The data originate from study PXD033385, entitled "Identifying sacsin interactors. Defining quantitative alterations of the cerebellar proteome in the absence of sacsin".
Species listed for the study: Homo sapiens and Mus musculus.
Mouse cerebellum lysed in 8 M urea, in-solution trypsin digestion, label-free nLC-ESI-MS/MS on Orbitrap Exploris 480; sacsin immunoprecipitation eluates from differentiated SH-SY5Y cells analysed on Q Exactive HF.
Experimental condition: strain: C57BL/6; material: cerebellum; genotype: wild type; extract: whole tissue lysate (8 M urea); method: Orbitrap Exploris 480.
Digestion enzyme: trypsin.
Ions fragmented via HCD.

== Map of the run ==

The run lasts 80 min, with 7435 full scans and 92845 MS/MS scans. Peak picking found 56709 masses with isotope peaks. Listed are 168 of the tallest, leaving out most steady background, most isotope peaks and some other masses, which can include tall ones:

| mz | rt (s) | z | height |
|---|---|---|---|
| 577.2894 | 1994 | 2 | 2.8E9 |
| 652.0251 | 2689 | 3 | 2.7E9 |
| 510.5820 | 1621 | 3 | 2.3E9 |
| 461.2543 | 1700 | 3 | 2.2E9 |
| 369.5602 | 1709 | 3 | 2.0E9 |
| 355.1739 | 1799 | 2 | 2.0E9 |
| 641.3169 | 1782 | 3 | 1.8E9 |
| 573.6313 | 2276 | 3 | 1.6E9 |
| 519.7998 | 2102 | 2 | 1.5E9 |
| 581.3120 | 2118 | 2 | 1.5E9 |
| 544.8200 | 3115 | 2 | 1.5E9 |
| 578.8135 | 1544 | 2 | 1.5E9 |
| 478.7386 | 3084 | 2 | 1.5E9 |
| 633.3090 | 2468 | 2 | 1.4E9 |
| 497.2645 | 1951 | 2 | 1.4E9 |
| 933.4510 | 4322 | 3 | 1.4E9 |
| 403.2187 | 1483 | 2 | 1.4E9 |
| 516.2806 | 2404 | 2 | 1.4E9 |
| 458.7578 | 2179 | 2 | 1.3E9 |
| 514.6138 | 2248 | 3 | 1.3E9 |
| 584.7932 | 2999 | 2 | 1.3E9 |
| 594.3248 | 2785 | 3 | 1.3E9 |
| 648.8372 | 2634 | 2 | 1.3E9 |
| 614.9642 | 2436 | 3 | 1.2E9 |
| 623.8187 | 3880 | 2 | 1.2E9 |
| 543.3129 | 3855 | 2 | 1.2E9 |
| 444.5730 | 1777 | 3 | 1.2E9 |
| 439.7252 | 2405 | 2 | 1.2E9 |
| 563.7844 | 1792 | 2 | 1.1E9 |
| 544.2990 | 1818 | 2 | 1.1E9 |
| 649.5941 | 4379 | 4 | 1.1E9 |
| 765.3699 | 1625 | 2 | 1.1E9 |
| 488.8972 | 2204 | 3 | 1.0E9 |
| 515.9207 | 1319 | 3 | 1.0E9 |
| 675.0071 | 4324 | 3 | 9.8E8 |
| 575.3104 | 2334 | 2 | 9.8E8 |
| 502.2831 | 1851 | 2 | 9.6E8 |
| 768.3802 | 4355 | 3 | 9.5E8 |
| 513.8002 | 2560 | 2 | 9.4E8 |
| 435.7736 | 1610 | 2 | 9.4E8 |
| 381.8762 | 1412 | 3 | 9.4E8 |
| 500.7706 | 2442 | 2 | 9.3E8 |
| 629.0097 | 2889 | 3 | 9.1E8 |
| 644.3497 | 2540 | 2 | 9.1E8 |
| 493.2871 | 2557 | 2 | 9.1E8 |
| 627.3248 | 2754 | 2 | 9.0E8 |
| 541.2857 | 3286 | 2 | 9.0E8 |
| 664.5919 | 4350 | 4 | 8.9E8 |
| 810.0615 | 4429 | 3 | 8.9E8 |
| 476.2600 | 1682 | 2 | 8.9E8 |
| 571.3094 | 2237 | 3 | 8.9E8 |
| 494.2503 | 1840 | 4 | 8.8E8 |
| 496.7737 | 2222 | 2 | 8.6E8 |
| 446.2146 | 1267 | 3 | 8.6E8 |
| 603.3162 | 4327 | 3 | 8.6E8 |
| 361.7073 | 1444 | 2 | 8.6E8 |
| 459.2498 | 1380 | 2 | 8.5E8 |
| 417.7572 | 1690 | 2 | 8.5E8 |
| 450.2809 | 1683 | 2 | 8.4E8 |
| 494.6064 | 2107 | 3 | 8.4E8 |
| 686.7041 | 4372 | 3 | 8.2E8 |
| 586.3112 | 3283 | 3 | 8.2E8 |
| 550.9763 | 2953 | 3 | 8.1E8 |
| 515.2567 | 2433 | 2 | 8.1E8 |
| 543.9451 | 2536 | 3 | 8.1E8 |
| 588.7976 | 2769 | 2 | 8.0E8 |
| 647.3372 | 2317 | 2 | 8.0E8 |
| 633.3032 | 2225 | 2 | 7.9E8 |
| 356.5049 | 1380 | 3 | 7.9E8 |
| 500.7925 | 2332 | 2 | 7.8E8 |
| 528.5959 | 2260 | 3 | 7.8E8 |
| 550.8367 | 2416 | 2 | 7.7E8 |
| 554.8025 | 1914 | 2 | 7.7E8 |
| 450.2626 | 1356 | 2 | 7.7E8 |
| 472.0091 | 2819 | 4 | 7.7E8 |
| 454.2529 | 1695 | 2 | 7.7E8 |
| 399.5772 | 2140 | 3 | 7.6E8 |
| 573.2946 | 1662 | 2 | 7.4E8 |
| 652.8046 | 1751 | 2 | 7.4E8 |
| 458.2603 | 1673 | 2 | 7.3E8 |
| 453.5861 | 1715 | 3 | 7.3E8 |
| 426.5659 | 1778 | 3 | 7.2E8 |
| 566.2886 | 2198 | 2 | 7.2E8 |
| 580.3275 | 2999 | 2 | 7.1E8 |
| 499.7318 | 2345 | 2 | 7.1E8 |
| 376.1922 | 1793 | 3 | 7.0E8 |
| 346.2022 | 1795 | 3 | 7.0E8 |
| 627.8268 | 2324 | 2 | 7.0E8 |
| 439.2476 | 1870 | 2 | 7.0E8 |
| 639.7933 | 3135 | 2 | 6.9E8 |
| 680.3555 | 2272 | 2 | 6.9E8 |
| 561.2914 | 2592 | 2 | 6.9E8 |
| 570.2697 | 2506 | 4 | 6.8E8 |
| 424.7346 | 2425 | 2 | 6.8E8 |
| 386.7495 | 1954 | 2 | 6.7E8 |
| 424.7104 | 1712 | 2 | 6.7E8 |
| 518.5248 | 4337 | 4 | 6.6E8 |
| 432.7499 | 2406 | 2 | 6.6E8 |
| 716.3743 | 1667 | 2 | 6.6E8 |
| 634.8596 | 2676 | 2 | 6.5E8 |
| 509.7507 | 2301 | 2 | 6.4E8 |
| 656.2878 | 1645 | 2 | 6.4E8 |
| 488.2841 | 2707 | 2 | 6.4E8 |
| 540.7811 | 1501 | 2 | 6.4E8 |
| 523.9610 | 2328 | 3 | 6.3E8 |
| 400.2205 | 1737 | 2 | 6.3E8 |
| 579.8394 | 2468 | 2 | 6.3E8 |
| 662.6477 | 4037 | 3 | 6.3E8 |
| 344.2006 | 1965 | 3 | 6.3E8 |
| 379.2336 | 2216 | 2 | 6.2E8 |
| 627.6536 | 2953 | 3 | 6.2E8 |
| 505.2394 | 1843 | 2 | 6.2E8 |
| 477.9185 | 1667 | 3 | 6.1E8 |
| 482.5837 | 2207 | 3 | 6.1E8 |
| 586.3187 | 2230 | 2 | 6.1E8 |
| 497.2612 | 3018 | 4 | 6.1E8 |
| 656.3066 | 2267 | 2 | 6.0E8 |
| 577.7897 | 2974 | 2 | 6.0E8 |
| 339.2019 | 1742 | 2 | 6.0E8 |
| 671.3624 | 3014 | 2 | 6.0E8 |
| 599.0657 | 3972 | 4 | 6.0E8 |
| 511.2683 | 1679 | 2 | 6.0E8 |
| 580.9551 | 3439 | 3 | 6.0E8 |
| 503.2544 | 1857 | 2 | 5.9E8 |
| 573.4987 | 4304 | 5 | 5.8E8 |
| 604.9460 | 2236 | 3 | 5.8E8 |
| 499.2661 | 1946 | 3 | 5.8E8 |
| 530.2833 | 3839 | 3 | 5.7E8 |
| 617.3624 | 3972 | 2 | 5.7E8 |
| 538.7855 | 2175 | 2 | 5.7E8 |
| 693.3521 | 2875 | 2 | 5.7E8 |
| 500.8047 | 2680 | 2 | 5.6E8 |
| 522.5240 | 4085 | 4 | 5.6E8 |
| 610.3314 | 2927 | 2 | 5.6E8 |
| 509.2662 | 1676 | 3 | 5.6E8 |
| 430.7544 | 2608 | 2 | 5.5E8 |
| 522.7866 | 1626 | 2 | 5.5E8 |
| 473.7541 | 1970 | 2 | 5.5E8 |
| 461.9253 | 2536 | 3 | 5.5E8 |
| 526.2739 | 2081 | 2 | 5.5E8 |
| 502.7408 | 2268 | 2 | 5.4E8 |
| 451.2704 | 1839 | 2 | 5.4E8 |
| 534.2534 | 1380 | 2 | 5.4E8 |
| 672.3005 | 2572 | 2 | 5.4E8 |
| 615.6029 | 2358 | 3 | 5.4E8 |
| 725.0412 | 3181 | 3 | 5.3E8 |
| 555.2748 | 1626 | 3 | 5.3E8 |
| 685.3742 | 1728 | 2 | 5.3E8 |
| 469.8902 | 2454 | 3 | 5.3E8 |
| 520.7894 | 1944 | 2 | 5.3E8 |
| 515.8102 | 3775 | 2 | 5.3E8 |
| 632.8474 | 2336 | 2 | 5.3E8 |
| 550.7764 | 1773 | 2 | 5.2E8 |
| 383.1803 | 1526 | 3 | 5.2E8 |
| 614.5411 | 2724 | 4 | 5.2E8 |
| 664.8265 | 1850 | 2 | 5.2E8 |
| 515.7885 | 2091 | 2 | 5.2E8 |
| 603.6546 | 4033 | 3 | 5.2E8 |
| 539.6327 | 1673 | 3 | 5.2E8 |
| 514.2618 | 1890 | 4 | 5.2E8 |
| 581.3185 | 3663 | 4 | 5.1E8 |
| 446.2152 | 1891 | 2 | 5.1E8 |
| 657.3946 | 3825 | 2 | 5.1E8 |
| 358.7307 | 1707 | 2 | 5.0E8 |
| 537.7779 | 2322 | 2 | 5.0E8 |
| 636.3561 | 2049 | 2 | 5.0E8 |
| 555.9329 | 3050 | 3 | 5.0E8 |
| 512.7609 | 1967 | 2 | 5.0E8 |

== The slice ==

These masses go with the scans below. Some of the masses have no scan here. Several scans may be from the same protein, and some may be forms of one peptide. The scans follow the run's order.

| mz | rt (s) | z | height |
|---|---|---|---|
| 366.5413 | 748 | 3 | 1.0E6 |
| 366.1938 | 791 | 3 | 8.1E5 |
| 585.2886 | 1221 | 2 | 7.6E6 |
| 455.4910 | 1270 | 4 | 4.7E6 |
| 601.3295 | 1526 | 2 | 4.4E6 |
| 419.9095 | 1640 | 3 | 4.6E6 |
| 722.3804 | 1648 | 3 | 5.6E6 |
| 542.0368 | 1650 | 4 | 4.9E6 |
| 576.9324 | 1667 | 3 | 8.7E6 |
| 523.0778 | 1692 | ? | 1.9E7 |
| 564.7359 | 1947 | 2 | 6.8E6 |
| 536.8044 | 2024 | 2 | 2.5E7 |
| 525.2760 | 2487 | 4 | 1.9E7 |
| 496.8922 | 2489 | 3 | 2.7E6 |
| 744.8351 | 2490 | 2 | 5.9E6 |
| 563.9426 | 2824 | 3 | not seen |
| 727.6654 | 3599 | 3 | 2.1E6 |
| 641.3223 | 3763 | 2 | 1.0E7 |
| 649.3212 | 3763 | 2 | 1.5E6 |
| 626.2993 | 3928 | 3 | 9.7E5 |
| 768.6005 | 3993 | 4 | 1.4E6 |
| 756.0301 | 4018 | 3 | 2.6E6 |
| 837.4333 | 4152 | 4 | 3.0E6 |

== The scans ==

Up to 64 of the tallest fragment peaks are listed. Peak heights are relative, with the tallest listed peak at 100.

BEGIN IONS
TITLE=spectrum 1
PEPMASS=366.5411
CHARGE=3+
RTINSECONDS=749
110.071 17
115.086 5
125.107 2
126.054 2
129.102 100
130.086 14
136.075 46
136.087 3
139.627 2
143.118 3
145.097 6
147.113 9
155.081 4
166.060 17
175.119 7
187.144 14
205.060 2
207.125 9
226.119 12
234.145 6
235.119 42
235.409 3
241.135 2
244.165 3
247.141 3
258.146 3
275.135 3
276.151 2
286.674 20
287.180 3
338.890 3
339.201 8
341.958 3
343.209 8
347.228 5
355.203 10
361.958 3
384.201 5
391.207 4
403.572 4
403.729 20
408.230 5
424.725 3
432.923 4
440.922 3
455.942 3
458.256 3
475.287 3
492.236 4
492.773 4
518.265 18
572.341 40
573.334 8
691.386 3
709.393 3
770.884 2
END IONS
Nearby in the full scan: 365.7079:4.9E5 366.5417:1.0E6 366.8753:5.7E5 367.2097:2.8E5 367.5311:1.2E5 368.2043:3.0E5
What each peak is: 147.113 [y1]; 234.145 [y2]; 347.228 [y3]; 475.287 [y4]; 572.341 [y5]; 286.674 [y5²⁺]; 709.393 [y6]; 355.203 [y6²⁺]; 403.729 [y7²⁺]; 129.102 [y1-H2O]; 130.086 [y1-NH3]; 458.256 [y4-NH3]; 691.386 [y6-H2O]; 275.135 [b2-NH3]; 339.201 [int PQI]; 110.071 [immonium H]; 136.075 [immonium Y]
Potential peptides:
1. YKPHPQISK | 99%

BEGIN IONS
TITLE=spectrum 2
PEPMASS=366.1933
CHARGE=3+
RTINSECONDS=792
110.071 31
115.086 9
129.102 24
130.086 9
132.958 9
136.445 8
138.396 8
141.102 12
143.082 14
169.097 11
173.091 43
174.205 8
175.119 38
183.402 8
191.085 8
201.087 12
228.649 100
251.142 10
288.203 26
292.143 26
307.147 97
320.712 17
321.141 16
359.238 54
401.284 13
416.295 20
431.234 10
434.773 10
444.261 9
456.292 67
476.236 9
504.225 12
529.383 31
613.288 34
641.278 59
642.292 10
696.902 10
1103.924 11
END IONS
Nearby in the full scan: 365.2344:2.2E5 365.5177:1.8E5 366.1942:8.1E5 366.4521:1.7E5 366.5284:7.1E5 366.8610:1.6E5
What each peak is: 175.119 [y1]; 288.203 [y2]; 359.238 [y3]; 456.292 [y4]; 228.649 [y4²⁺]; 504.225 [b4]; 641.278 [b5]; 321.141 [b5²⁺]; 431.234 [y7-NH3²⁺]; 191.085 [a2]; 613.288 [a5]; 141.102 [int PA-CO]; 169.097 [int PA]; 110.071 [immonium H]
Potential peptides:
1. SMREHPALR | 99%

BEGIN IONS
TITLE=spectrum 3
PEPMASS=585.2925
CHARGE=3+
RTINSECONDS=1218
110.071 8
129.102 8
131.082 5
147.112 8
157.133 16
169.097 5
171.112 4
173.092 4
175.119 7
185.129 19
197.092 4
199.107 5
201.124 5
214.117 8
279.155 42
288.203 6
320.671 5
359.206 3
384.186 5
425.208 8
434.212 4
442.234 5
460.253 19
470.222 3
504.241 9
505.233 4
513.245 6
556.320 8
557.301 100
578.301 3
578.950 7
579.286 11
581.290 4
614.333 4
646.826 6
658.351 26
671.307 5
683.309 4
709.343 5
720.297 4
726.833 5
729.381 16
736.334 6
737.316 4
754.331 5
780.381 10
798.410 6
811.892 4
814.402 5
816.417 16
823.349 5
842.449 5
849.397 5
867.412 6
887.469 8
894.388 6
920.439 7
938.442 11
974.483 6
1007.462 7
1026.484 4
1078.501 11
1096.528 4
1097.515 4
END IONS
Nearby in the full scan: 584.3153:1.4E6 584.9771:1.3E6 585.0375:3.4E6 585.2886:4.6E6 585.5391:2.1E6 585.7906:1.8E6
What each peak is: 359.206 [y3]; 460.253 [y4]; 557.301 [y5]; 279.155 [y5²⁺]; 658.351 [y6]; 729.381 [y7]; 816.417 [y8]; 887.469 [y9]; 974.483 [y10]; 185.129 [b2]; 581.290 [b5]; 709.343 [b6]; 780.381 [b7]; 867.412 [b8]; 434.212 [b8²⁺]; 938.442 [b9]; 513.245 [b10²⁺]; 1096.528 [b11]; 442.234 [y4-H2O]; 320.671 [y6-H2O²⁺]; 798.410 [y8-H2O]; 578.301 [y12-H2O²⁺]; 646.826 [y13-H2O²⁺]; 726.833 [y14-H2O²⁺]; 811.892 [y16-H2O²⁺]; 849.397 [b8-H2O]; 425.208 [b8-H2O²⁺]; 920.439 [b9-H2O]; 1007.462 [b10-H2O]; 504.241 [b10-H2O²⁺]; 1078.501 [b11-H2O]; 157.133 [a2]; 579.286 [prec-H2O³⁺]; 171.112 [int AV]; 173.092 [int AT]; 199.107 [int TP]; 110.071 [immonium H]
Potential peptides:
1. LAVC[Carbamidomethyl]HQASASATPTSRP | 99%

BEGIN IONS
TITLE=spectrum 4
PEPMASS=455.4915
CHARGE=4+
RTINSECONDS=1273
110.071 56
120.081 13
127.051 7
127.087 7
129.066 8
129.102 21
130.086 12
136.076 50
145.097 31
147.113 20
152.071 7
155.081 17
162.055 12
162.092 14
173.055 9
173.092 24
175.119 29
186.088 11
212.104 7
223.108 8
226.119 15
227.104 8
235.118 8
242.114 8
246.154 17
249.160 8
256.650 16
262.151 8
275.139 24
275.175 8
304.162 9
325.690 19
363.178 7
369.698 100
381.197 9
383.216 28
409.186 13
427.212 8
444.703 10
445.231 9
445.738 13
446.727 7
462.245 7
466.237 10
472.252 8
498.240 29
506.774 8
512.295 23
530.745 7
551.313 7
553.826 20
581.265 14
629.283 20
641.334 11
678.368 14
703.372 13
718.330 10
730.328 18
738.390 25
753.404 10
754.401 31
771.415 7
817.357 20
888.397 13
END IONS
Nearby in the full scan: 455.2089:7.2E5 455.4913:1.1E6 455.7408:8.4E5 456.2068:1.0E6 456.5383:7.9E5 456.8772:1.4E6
What each peak is: 175.119 [y1]; 466.237 [y3]; 581.265 [y4]; 718.330 [y5]; 381.197 [y9³⁺]; 678.368 [b6]; 445.231 [b8²⁺]; 551.313 [b10²⁺]; 262.151 [b5-H2O²⁺]; 110.071 [immonium H]; 136.076 [immonium Y]
Potential peptides:
1. VLRDGHPNVLHDYQR | 75%

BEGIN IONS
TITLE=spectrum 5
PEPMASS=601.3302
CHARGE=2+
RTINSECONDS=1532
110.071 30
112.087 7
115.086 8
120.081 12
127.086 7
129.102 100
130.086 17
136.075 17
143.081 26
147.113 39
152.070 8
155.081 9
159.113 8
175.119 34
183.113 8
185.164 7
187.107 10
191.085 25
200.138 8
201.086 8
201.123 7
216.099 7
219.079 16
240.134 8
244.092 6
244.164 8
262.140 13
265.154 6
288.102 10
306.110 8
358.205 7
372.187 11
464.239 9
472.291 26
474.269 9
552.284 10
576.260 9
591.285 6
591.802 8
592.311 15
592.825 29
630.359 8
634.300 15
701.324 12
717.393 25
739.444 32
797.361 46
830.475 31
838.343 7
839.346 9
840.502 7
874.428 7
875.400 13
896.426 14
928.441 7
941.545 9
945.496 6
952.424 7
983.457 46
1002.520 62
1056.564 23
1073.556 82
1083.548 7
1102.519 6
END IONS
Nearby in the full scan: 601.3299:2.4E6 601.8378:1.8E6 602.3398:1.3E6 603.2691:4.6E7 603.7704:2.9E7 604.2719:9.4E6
What each peak is: 175.119 [y1]; 630.359 [y5]; 717.393 [y6]; 830.475 [y7]; 945.496 [y8]; 1002.520 [y9]; 1073.556 [y10]; 200.138 [b2]; 372.187 [b4]; 183.113 [b2-NH3]; 240.134 [b3-NH3]; 592.825 [prec-NH3²⁺]; 244.092 [int AGD]; 112.087 [immonium R-NH3]
Potential peptides:
1. KAGDLSNELVR | 99%

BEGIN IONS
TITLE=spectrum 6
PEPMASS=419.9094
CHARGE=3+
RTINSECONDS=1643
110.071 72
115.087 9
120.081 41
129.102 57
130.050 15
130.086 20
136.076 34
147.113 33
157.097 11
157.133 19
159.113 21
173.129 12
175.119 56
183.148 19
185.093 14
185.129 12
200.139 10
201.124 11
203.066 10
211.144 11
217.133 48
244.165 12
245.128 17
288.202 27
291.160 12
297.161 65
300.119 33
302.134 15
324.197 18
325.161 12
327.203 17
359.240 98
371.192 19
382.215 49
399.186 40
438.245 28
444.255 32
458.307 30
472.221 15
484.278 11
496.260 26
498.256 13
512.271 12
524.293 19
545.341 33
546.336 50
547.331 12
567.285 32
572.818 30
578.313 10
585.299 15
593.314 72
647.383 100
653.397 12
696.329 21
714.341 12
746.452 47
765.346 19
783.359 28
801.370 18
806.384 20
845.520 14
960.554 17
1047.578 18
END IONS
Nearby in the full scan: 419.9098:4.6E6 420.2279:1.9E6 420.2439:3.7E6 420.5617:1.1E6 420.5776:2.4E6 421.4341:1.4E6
What each peak is: 147.113 [y1]; 546.336 [y5]; 647.383 [y6]; 324.197 [y6²⁺]; 746.452 [y7]; 845.520 [y8]; 960.554 [y9]; 1047.578 [y10]; 524.293 [y10²⁺]; 572.818 [y11²⁺]; 382.215 [y11³⁺]; 211.144 [b2]; 512.271 [b5]; 129.102 [y1-H2O]; 130.086 [y1-NH3]; 183.148 [a2]; 484.278 [a5]; 300.119 [int PSD]; 302.134 [int SDV]; 399.186 [int PSDV]; 444.255 [int TSVR]; 498.256 [int PSDVV]
Potential peptides:
1. LPSDVVTSVRGK | 99%
Apparently also in the isolation window: EGRLEESVALR, charge 3, m/z 420.23; its peaks: 175.119 [y1]; 288.202 [y2]; 359.240 [y3]; 458.307 [y4]; 545.341 [y5]; 585.299 [b5]; 714.341 [b6]; 801.370 [b7]

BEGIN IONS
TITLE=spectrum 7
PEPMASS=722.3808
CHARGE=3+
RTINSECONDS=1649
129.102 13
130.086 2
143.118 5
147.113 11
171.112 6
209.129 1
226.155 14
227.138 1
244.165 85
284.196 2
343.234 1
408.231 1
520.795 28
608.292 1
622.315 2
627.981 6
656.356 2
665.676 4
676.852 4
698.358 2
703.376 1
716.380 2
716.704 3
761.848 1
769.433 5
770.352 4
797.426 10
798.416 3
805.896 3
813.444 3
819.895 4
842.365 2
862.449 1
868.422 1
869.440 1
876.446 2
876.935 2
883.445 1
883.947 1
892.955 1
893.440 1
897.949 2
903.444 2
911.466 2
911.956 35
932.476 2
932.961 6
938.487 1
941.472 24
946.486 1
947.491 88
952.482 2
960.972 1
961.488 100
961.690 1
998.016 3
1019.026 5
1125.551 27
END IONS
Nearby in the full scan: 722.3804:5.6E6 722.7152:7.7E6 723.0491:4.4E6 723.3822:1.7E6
What each peak is: 147.113 [y1]; 244.165 [y2]; 343.234 [y3]; 813.444 [y9]; 520.795 [y11²⁺]; 656.356 [y13²⁺]; 892.955 [y17²⁺]; 941.472 [y18²⁺]; 627.981 [y18³⁺]; 998.016 [y19²⁺]; 665.676 [y19³⁺]; 703.376 [y20³⁺]; 171.112 [b2]; 284.196 [b3]; 1125.551 [b10]; 676.852 [b12²⁺]; 883.445 [b17²⁺]; 911.956 [b18²⁺]; 961.488 [b19²⁺]; 129.102 [y1-H2O]; 130.086 [y1-NH3]; 226.155 [y2-H2O]; 227.138 [y2-NH3]; 883.947 [y17-H2O²⁺]; 932.476 [y18-H2O²⁺]; 932.961 [y18-NH3²⁺]; 903.444 [b18-NH3²⁺]; 952.482 [b19-H2O²⁺]; 143.118 [a2]; 716.704 [prec-NH3³⁺]
Potential peptides:
1. GLLPSQEERDARPASSAGVPK | 99%

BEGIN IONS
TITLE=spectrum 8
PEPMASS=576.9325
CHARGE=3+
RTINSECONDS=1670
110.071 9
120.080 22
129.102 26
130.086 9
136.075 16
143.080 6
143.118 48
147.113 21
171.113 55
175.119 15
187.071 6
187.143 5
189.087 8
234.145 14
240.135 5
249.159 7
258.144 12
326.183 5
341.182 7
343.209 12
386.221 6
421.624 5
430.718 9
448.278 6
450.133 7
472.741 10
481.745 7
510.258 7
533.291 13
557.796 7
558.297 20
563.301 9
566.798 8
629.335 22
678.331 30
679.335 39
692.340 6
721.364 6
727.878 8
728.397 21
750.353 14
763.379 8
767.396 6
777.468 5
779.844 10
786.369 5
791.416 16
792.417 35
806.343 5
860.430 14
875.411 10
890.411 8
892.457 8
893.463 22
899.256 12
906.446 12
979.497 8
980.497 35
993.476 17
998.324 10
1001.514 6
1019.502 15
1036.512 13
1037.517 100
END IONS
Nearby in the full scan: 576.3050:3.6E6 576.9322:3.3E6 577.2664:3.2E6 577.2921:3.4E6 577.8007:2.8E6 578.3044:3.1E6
What each peak is: 147.113 [y1]; 750.353 [y6]; 906.446 [y8]; 993.476 [y9]; 779.844 [y14²⁺]; 171.113 [b2]; 129.102 [y1-H2O]; 130.086 [y1-NH3]; 143.118 [a2]; 240.135 [int GVT-H2O]; 258.144 [int GVT]; 136.075 [immonium Y]
Potential peptides:
1. GLGEDTYSGVTDC[Carbamidomethyl]ARK | 90%

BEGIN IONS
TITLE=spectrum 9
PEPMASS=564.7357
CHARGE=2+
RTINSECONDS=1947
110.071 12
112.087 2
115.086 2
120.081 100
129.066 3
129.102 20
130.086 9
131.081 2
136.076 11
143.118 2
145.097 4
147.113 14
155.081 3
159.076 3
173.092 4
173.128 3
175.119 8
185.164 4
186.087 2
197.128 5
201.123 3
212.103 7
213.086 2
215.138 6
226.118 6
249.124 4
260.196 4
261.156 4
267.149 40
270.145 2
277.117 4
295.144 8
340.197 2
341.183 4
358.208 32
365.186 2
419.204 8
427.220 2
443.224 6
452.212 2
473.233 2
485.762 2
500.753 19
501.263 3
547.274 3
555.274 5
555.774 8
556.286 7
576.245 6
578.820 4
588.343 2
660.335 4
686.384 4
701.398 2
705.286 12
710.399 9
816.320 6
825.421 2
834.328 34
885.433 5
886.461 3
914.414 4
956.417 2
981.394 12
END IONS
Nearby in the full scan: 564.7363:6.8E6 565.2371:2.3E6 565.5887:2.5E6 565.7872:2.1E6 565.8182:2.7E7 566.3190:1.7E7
What each peak is: 147.113 [y1]; 261.156 [y2]; 358.208 [y3]; 473.233 [y4]; 576.245 [y5]; 705.286 [y6]; 834.328 [y7]; 981.394 [y8]; 295.144 [b2]; 129.102 [y1-H2O]; 130.086 [y1-NH3]; 340.197 [y3-H2O]; 341.183 [y3-NH3]; 816.320 [y7-H2O]; 267.149 [a2]; 212.103 [int PN]; 213.086 [int DP]; 249.124 [int FE-CO]; 277.117 [int FE]; 120.081 [immonium F]
Potential peptides:
1. FFEECDPNK | 99%

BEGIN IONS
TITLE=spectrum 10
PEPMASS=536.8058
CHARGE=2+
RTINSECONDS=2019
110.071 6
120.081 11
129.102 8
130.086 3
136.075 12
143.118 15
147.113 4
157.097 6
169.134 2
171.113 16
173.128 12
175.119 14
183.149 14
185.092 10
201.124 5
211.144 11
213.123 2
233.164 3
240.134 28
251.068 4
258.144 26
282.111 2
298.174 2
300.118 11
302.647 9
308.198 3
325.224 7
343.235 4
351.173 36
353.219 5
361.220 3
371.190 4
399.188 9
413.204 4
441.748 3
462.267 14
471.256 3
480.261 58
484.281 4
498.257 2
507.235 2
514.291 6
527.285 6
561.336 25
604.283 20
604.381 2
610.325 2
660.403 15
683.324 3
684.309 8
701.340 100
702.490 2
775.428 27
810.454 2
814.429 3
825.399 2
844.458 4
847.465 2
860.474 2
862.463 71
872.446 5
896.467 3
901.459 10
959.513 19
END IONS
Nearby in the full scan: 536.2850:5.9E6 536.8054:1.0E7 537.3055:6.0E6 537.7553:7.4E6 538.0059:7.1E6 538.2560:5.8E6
Relative to scan 6, this peptide measures about 185.11 Da lighter. Recurring here: scan 6's b2. Moved by the same mass: scan 6's y5 to 361.220 (y3 here), y6 to 462.267 (y4 here), y7 to 561.336 (y5 here), y8 to 660.403 (y6 here), y9 to 775.428 (y7 here).
What each peak is: 175.119 [y1]; 361.220 [y3]; 462.267 [y4]; 561.336 [y5]; 660.403 [y6]; 775.428 [y7]; 862.463 [y8]; 959.513 [y9]; 480.261 [y9²⁺]; 211.144 [b2]; 298.174 [b3]; 413.204 [b4]; 844.458 [y8-H2O]; 471.256 [y9-H2O²⁺]; 183.149 [a2]; 300.118 [int PSD]; 399.188 [int PSDV]; 498.257 [int PSDVV]
Potential peptides:
1. LPSDVVTSVR | 90%
Apparently also in the isolation window: GLSLPPAC[Carbamidomethyl]TR, charge 2, m/z 536.28; its peaks: 171.113 [b2]; 258.144 [b3]; 507.235 [y4]; 604.283 [y5]; 701.340 [y6]; 814.429 [y7]; 901.459 [y8]

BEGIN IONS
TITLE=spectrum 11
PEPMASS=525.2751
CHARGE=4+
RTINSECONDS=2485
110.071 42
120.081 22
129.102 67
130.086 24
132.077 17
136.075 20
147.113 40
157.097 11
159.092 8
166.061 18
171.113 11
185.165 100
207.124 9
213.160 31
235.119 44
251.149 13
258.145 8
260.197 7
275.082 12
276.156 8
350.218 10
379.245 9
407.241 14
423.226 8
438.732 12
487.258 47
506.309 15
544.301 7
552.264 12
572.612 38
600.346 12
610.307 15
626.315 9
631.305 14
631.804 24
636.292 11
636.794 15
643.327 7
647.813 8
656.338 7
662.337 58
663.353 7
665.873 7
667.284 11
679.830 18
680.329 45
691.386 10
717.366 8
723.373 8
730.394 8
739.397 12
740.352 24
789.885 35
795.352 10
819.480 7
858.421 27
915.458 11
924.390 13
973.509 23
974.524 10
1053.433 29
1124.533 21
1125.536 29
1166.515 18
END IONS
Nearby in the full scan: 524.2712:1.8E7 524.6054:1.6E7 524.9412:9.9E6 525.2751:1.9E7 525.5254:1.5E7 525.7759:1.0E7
What each peak is: 147.113 [y1]; 276.156 [y2]; 423.226 [y3]; 552.264 [y4]; 667.284 [y5]; 795.352 [y6]; 924.390 [y7]; 1053.433 [y8]; 1166.515 [y9]; 647.813 [y10²⁺]; 740.352 [y12²⁺]; 789.885 [y13²⁺]; 858.421 [y14²⁺]; 572.612 [y14³⁺]; 610.307 [y15³⁺]; 643.327 [y16³⁺]; 662.337 [y17³⁺]; 171.113 [b2]; 129.102 [y1-H2O]; 130.086 [y1-NH3]; 258.145 [y2-H2O]; 350.218 [int VLH]; 407.241 [int GVLH]; 110.071 [immonium H]; 120.081 [immonium F]
Potential peptides:
1. LGVLHVGQKLEEQDEFEK | 99%

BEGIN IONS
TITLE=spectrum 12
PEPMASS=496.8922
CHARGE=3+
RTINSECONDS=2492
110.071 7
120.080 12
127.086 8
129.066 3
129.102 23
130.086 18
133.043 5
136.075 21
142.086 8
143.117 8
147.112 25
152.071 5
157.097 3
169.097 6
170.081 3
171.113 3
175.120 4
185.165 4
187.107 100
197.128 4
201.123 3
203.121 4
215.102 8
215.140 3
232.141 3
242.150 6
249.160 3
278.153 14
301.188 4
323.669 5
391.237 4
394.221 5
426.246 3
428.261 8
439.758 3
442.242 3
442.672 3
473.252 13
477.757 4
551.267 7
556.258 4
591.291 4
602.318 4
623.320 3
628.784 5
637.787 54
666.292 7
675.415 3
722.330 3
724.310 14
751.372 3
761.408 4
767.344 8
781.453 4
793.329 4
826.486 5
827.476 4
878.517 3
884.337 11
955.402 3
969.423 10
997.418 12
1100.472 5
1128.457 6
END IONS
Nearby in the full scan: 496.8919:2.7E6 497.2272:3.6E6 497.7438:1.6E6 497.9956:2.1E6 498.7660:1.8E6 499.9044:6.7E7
What each peak is: 147.112 [y1]; 278.153 [y2]; 391.237 [y3]; 551.267 [y4]; 666.292 [y5]; 767.344 [y6]; 955.402 [y8]; 556.258 [y9²⁺]; 637.787 [y10²⁺]; 215.102 [b2]; 591.291 [b5]; 722.330 [b6]; 129.102 [y1-H2O]; 130.086 [y1-NH3]; 628.784 [y10-H2O²⁺]; 187.107 [a2]; 133.043 [immonium C(cam)]; 136.075 [immonium Y]
Potential peptides:
1. DVYRGMTDC[Carbamidomethyl]LMK | 99%

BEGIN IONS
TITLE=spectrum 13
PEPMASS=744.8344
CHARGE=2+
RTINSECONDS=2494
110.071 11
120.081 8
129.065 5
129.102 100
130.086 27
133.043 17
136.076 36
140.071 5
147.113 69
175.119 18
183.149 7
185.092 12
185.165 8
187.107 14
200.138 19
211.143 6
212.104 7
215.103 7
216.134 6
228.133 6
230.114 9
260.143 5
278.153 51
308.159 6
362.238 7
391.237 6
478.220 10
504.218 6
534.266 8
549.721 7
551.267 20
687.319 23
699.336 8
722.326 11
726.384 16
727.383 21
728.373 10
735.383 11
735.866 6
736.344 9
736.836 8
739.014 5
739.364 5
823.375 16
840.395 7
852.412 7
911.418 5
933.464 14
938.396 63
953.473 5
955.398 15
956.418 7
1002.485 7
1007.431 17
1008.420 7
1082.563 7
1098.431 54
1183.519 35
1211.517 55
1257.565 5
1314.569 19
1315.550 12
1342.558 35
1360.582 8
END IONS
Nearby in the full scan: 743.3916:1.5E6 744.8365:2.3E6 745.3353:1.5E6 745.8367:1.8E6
The same neutral mass as scan 12, in a different charge state and at about the same time. The peaks in common include that scan's b2, b6, y1, y2, y3, y4 and y8.
What each peak is: 147.113 [y1]; 278.153 [y2]; 391.237 [y3]; 551.267 [y4]; 955.398 [y8]; 687.319 [y11²⁺]; 215.103 [b2]; 534.266 [b4]; 722.326 [b6]; 823.375 [b7]; 938.396 [b8]; 1098.431 [b9]; 549.721 [b9²⁺]; 1211.517 [b10]; 1342.558 [b11]; 129.102 [y1-H2O]; 130.086 [y1-NH3]; 260.143 [y2-H2O]; 187.107 [a2]; 1183.519 [a10]; 1314.569 [a11]; 133.043 [immonium C(cam)]; 136.076 [immonium Y]
Potential peptides:
1. DVYRGMTDC[Carbamidomethyl]LMK | 99%

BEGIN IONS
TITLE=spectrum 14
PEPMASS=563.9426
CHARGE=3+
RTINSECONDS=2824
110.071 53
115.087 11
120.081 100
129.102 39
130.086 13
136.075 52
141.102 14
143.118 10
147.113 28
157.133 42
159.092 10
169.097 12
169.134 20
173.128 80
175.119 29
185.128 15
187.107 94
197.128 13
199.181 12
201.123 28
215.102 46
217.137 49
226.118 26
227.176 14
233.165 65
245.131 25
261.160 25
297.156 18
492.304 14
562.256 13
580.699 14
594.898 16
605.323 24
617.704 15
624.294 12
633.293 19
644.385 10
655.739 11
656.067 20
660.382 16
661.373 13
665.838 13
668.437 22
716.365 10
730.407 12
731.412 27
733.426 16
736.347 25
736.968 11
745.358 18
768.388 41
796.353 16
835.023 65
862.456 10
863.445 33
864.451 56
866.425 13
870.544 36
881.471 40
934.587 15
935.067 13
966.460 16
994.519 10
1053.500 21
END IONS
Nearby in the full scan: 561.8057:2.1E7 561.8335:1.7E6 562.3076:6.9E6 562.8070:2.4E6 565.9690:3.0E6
What each peak is: 175.119 [y1]; 562.256 [y4]; 633.293 [y5]; 796.353 [y6]; 966.460 [y8]; 1053.500 [y9]; 624.294 [y11²⁺]; 745.358 [y13²⁺]; 201.123 [b2]; 736.347 [y13-H2O²⁺]; 173.128 [a2]; 110.071 [immonium H]; 120.081 [immonium F]; 136.075 [immonium Y]
Potential peptides:
1. SLELGHSGLYACFHR | 95%

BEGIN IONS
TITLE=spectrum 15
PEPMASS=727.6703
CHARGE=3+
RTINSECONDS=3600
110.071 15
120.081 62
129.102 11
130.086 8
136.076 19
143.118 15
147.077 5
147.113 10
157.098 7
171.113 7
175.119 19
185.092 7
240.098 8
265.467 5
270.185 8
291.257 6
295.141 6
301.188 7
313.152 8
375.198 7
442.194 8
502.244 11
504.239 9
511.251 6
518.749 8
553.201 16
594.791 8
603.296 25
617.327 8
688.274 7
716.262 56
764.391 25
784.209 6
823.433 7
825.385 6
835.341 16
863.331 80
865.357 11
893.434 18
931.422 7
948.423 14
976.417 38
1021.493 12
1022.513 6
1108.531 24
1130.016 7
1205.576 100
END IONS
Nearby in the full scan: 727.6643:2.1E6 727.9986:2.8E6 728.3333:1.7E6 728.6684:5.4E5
What each peak is: 175.119 [y1]; 375.198 [y3]; 504.239 [y4]; 617.327 [y5]; 764.391 [y6]; 893.434 [y7]; 1021.493 [y8]; 511.251 [y8²⁺]; 1108.531 [y9]; 1205.576 [y10]; 603.296 [y10²⁺]; 553.201 [b6]; 716.262 [b7]; 863.331 [b8]; 976.417 [b9]; 502.244 [y8-H2O²⁺]; 835.341 [a8]; 948.423 [a9]; 157.098 [int PS-CO]; 185.092 [int PS]; 295.141 [int PSQ-H2O]; 313.152 [int PSQ]; 442.194 [int PSQE]; 110.071 [immonium H]; 120.081 [immonium F]; 136.076 [immonium Y]
Potential peptides:
1. HGAGDDYFIPSQEFLEAER | 99%

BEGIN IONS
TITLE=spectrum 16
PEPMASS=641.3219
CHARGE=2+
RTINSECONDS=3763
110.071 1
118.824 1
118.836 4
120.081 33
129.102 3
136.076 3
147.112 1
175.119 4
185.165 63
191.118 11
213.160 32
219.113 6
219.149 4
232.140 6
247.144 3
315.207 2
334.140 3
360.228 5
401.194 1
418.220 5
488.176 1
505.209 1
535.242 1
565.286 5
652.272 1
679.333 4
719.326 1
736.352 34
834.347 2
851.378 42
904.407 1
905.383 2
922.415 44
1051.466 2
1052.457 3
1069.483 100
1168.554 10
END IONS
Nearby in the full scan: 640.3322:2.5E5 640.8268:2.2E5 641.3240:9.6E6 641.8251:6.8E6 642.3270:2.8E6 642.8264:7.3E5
What each peak is: 175.119 [y1]; 232.140 [y2]; 418.220 [y3]; 565.286 [y4]; 679.333 [y5]; 736.352 [y6]; 851.378 [y7]; 922.415 [y8]; 1069.483 [y9]; 535.242 [y9²⁺]; 1168.554 [y10]; 213.160 [b2]; 360.228 [b3]; 401.194 [y3-NH3]; 719.326 [y6-NH3]; 834.347 [y7-NH3]; 904.407 [y8-H2O]; 905.383 [y8-NH3]; 1051.466 [y9-H2O]; 1052.457 [y9-NH3]; 185.165 [a2]; 191.118 [int FA-CO]; 219.113 [int FA]; 219.149 [int VF-CO]; 247.144 [int VF]; 334.140 [int FAD]; 120.081 [immonium F]
Potential peptides:
1. IVFADGNFWGR | 99%

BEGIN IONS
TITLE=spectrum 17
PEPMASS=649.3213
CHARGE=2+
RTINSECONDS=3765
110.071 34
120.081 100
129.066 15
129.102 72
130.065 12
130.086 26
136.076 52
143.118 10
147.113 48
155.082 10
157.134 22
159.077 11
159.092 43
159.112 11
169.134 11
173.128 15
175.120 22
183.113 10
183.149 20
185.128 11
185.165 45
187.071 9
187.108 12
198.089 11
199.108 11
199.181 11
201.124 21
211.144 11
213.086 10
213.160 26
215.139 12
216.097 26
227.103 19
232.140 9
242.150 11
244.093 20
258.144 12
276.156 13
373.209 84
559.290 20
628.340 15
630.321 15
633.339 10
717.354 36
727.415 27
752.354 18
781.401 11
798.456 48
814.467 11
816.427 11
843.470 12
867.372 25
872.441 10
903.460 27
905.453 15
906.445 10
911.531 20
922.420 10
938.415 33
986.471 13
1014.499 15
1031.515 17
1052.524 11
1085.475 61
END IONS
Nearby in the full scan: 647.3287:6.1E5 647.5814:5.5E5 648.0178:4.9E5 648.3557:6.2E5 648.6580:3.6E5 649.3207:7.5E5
Relative to scan 16, this peptide measures about 16.00 Da heavier. Shared peaks include scan 16's b2, y1 and y2. Shifted by that mass: that scan's y6 to 752.354, y7 to 867.372, y8 to 938.415, y9 to 1085.475.
What each peak is: 175.120 [y1]; 232.140 [y2]; 752.354 [y6]; 867.372 [y7]; 938.415 [y8]; 1085.475 [y9]; 213.160 [b2]; 717.354 [b7]; 185.165 [a2]; 244.093 [int ADG]; 120.081 [immonium F]; 159.092 [immonium W]
Potential peptides:
1. IVFADGNFW[Oxidation]GR | 70%

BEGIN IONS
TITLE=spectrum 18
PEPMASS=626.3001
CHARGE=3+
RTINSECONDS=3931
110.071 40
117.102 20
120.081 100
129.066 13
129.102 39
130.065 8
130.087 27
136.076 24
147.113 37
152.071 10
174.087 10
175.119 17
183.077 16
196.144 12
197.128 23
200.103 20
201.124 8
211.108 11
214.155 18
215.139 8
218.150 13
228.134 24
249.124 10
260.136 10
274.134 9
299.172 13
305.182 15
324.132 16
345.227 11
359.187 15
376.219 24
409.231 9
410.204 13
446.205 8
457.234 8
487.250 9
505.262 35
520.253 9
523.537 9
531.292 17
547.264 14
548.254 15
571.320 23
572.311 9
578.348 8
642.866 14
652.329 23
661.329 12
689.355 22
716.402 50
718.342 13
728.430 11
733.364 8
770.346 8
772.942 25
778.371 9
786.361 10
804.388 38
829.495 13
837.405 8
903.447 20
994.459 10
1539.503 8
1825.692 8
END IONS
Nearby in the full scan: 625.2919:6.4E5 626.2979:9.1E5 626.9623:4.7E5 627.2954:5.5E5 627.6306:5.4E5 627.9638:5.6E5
What each peak is: none
Potential peptides: unidentified

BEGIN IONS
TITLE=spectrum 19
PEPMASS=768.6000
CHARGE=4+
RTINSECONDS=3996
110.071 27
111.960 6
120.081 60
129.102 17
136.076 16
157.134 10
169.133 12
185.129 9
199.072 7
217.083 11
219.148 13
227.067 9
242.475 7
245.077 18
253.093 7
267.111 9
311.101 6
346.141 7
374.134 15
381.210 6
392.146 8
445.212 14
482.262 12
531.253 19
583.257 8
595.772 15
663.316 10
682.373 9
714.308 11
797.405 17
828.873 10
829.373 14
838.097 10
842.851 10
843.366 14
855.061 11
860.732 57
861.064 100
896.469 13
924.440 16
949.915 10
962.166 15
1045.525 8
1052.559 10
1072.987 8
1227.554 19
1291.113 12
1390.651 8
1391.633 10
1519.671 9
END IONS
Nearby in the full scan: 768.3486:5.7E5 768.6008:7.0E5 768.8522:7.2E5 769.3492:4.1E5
What each peak is: 381.210 [y3]; 482.262 [y4]; 682.373 [y6]; 797.405 [y7]; 896.469 [y8]; 1227.554 [y11]; 1390.651 [y12]; 1519.671 [y13]; 828.873 [y14²⁺]; 1072.987 [y18²⁺]; 860.732 [y22³⁺]; 245.077 [b2]; 392.146 [b3]; 129.102 [y1-H2O]; 227.067 [b2-H2O]; 374.134 [b3-H2O]; 217.083 [a2]; 267.111 [int HE]; 714.308 [int PSNHFM]; 110.071 [immonium H]; 120.081 [immonium F]; 136.076 [immonium Y]; 829.373 [y14²⁺ isotope]; 861.064 [y22³⁺ isotope]
Potential peptides:
1. EDFVPSNHFMPIHEYSEDVDSLTSFK selected as M+1 | 98%

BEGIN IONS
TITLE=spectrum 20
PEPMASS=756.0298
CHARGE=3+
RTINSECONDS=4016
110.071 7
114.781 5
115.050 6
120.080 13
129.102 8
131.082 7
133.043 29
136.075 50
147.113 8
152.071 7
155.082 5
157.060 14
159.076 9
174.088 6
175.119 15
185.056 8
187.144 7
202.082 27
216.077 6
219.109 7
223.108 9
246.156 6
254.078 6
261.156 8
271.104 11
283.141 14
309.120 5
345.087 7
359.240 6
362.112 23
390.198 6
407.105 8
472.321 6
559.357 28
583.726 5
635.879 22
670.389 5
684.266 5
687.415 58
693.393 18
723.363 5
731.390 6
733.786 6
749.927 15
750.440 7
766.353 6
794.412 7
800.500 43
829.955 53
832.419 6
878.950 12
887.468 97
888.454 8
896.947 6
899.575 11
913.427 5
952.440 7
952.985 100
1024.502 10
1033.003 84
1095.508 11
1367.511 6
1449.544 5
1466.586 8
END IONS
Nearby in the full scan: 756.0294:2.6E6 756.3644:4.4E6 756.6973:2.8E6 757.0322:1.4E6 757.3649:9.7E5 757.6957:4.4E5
What each peak is: 175.119 [y1]; 246.156 [y2]; 359.240 [y3]; 472.321 [y4]; 559.357 [y5]; 687.415 [y6]; 800.500 [y7]; 899.575 [y8]; 635.879 [y11²⁺]; 693.393 [y12²⁺]; 829.955 [y14²⁺]; 887.468 [y15²⁺]; 952.985 [y16²⁺]; 1033.003 [y17²⁺]; 202.082 [b2]; 362.112 [b3]; 1367.511 [b11]; 684.266 [b11²⁺]; 1466.586 [b12]; 733.786 [b12²⁺]; 670.389 [y6-NH3]; 878.950 [y15-NH3²⁺]; 1024.502 [y17-NH3²⁺]; 185.056 [b2-NH3]; 345.087 [b3-NH3]; 1449.544 [b12-NH3]; 174.088 [a2]; 407.105 [int C[Carbamidomethyl]MD]; 133.043 [immonium C(cam)]
Potential peptides:
1. SNC[Carbamidomethyl]MDC[Carbamidomethyl]LDRTNVIQSLLAR | 99%

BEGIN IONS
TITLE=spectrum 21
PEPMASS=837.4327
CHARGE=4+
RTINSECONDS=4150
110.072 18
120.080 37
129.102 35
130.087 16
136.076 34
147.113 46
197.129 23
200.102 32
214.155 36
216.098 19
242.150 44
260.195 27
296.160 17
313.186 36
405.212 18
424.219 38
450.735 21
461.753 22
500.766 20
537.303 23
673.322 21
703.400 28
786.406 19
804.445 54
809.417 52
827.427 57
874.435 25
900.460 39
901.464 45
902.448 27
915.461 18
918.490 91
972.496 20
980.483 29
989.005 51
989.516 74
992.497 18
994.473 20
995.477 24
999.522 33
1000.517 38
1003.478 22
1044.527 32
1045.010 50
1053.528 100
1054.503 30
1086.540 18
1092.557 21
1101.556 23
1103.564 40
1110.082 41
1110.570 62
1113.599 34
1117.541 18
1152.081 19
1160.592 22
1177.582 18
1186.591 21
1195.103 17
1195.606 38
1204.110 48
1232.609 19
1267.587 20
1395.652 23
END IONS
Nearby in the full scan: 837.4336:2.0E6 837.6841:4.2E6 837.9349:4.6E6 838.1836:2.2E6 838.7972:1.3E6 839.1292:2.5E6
What each peak is: 147.113 [y1]; 260.195 [y2]; 703.400 [y6]; 804.445 [y7]; 918.490 [y8]; 989.516 [y9]; 1103.564 [y10]; 1232.609 [y11]; 915.461 [y16²⁺]; 989.005 [y17²⁺]; 1053.528 [y18²⁺]; 1110.082 [y19²⁺]; 1160.592 [y20²⁺]; 1204.110 [y21²⁺]; 242.150 [b2]; 313.186 [b3]; 827.427 [b8]; 901.464 [b16²⁺]; 129.102 [y1-H2O]; 130.087 [y1-NH3]; 450.735 [y8-H2O²⁺]; 972.496 [y9-NH3]; 1086.540 [y10-NH3]; 980.483 [y17-NH3²⁺]; 1044.527 [y18-H2O²⁺]; 1045.010 [y18-NH3²⁺]; 1101.556 [y19-NH3²⁺]; 1152.081 [y20-NH3²⁺]; 1195.103 [y21-H2O²⁺]; 1195.606 [y21-NH3²⁺]; 296.160 [b3-NH3]; 424.219 [b4-NH3]; 537.303 [b5-NH3]; 809.417 [b8-H2O]; 1110.570 [b11-H2O]; 992.497 [b18-H2O²⁺]; 214.155 [a2]; 200.102 [int AQ]; 216.098 [int NT]; 120.080 [immonium F]
Potential peptides:
1. QLAQIDGTLSTIEFQREALENANTNTEVLK | 99%

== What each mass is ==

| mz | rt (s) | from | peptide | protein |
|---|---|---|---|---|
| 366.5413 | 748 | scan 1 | YKPHPQISK | Sacm1l |
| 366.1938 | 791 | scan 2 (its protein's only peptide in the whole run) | SMREHPALR | Comtd1 (rests on one peptide) |
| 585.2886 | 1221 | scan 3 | LAVC[Carbamidomethyl]HQASASATPTSRP | Slc25a18 |
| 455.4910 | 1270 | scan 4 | VLRDGHPNVLHDYQR (uncertain) | Hip1r, if the peptide is right |
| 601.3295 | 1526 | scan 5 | KAGDLSNELVR | Tns3 |
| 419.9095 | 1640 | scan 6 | LPSDVVTSVRGK | Oat |
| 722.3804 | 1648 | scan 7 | GLLPSQEERDARPASSAGVPK | Ttc9 |
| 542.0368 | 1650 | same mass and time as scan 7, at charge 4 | GLLPSQEERDARPASSAGVPK | Ttc9 |
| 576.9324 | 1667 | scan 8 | GLGEDTYSGVTDC[Carbamidomethyl]ARK | Slc25a18 |
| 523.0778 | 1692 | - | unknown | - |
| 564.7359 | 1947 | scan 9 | FFEECDPNK | Sparcl1 |
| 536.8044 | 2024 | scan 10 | LPSDVVTSVR | Oat |
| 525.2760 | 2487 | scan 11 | LGVLHVGQKLEEQDEFEK | Sacm1l |
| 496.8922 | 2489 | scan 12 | DVYRGMTDC[Carbamidomethyl]LMK | Slc25a18 |
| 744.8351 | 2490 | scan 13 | DVYRGMTDC[Carbamidomethyl]LMK | Slc25a18 |
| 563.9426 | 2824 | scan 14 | SLELGHSGLYACFHR | Cntfr |
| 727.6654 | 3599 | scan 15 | HGAGDDYFIPSQEFLEAER | Sparcl1 |
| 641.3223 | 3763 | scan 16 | IVFADGNFWGR | Oat |
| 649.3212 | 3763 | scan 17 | IVFADGNFW[Oxidation]GR (uncertain) | Oat, if the peptide is right |
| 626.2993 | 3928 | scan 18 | unknown | - |
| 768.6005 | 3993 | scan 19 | EDFVPSNHFMPIHEYSEDVDSLTSFK selected as M+1 | Aftph |
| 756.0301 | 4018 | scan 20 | SNC[Carbamidomethyl]MDC[Carbamidomethyl]LDRTNVIQSLLAR | Sacm1l |
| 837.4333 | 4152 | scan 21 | QLAQIDGTLSTIEFQREALENANTNTEVLK | Chmp4b |

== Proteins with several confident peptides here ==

- Scans 1, 11 and 20: 3 peptides of Phosphatidylinositol-3-phosphatase SAC1 (Sacm1l, Q9EP69). These scans cover residues 272-280, 387-405 and 415-432 of its 587 residues.
- Scans 3, 8, 12 and 13: 3 peptides of Mitochondrial glutamate carrier 2 (Slc25a18, Q9DB41). These scans cover residues 48-59, 141-157 and 260-275 of its 320 residues.
- Scans 6, 10 and 16: 3 peptides of Ornithine aminotransferase, mitochondrial (Oat, P29758). These scans cover residues 170-180 and 363-374 of its 439 residues. Scan 17 may belong here too.
- Scans 9 and 15: 2 peptides of SPARC-like protein 1 (Sparcl1, P70663). These scans cover residues 343-361 and 616-624 of its 650 residues.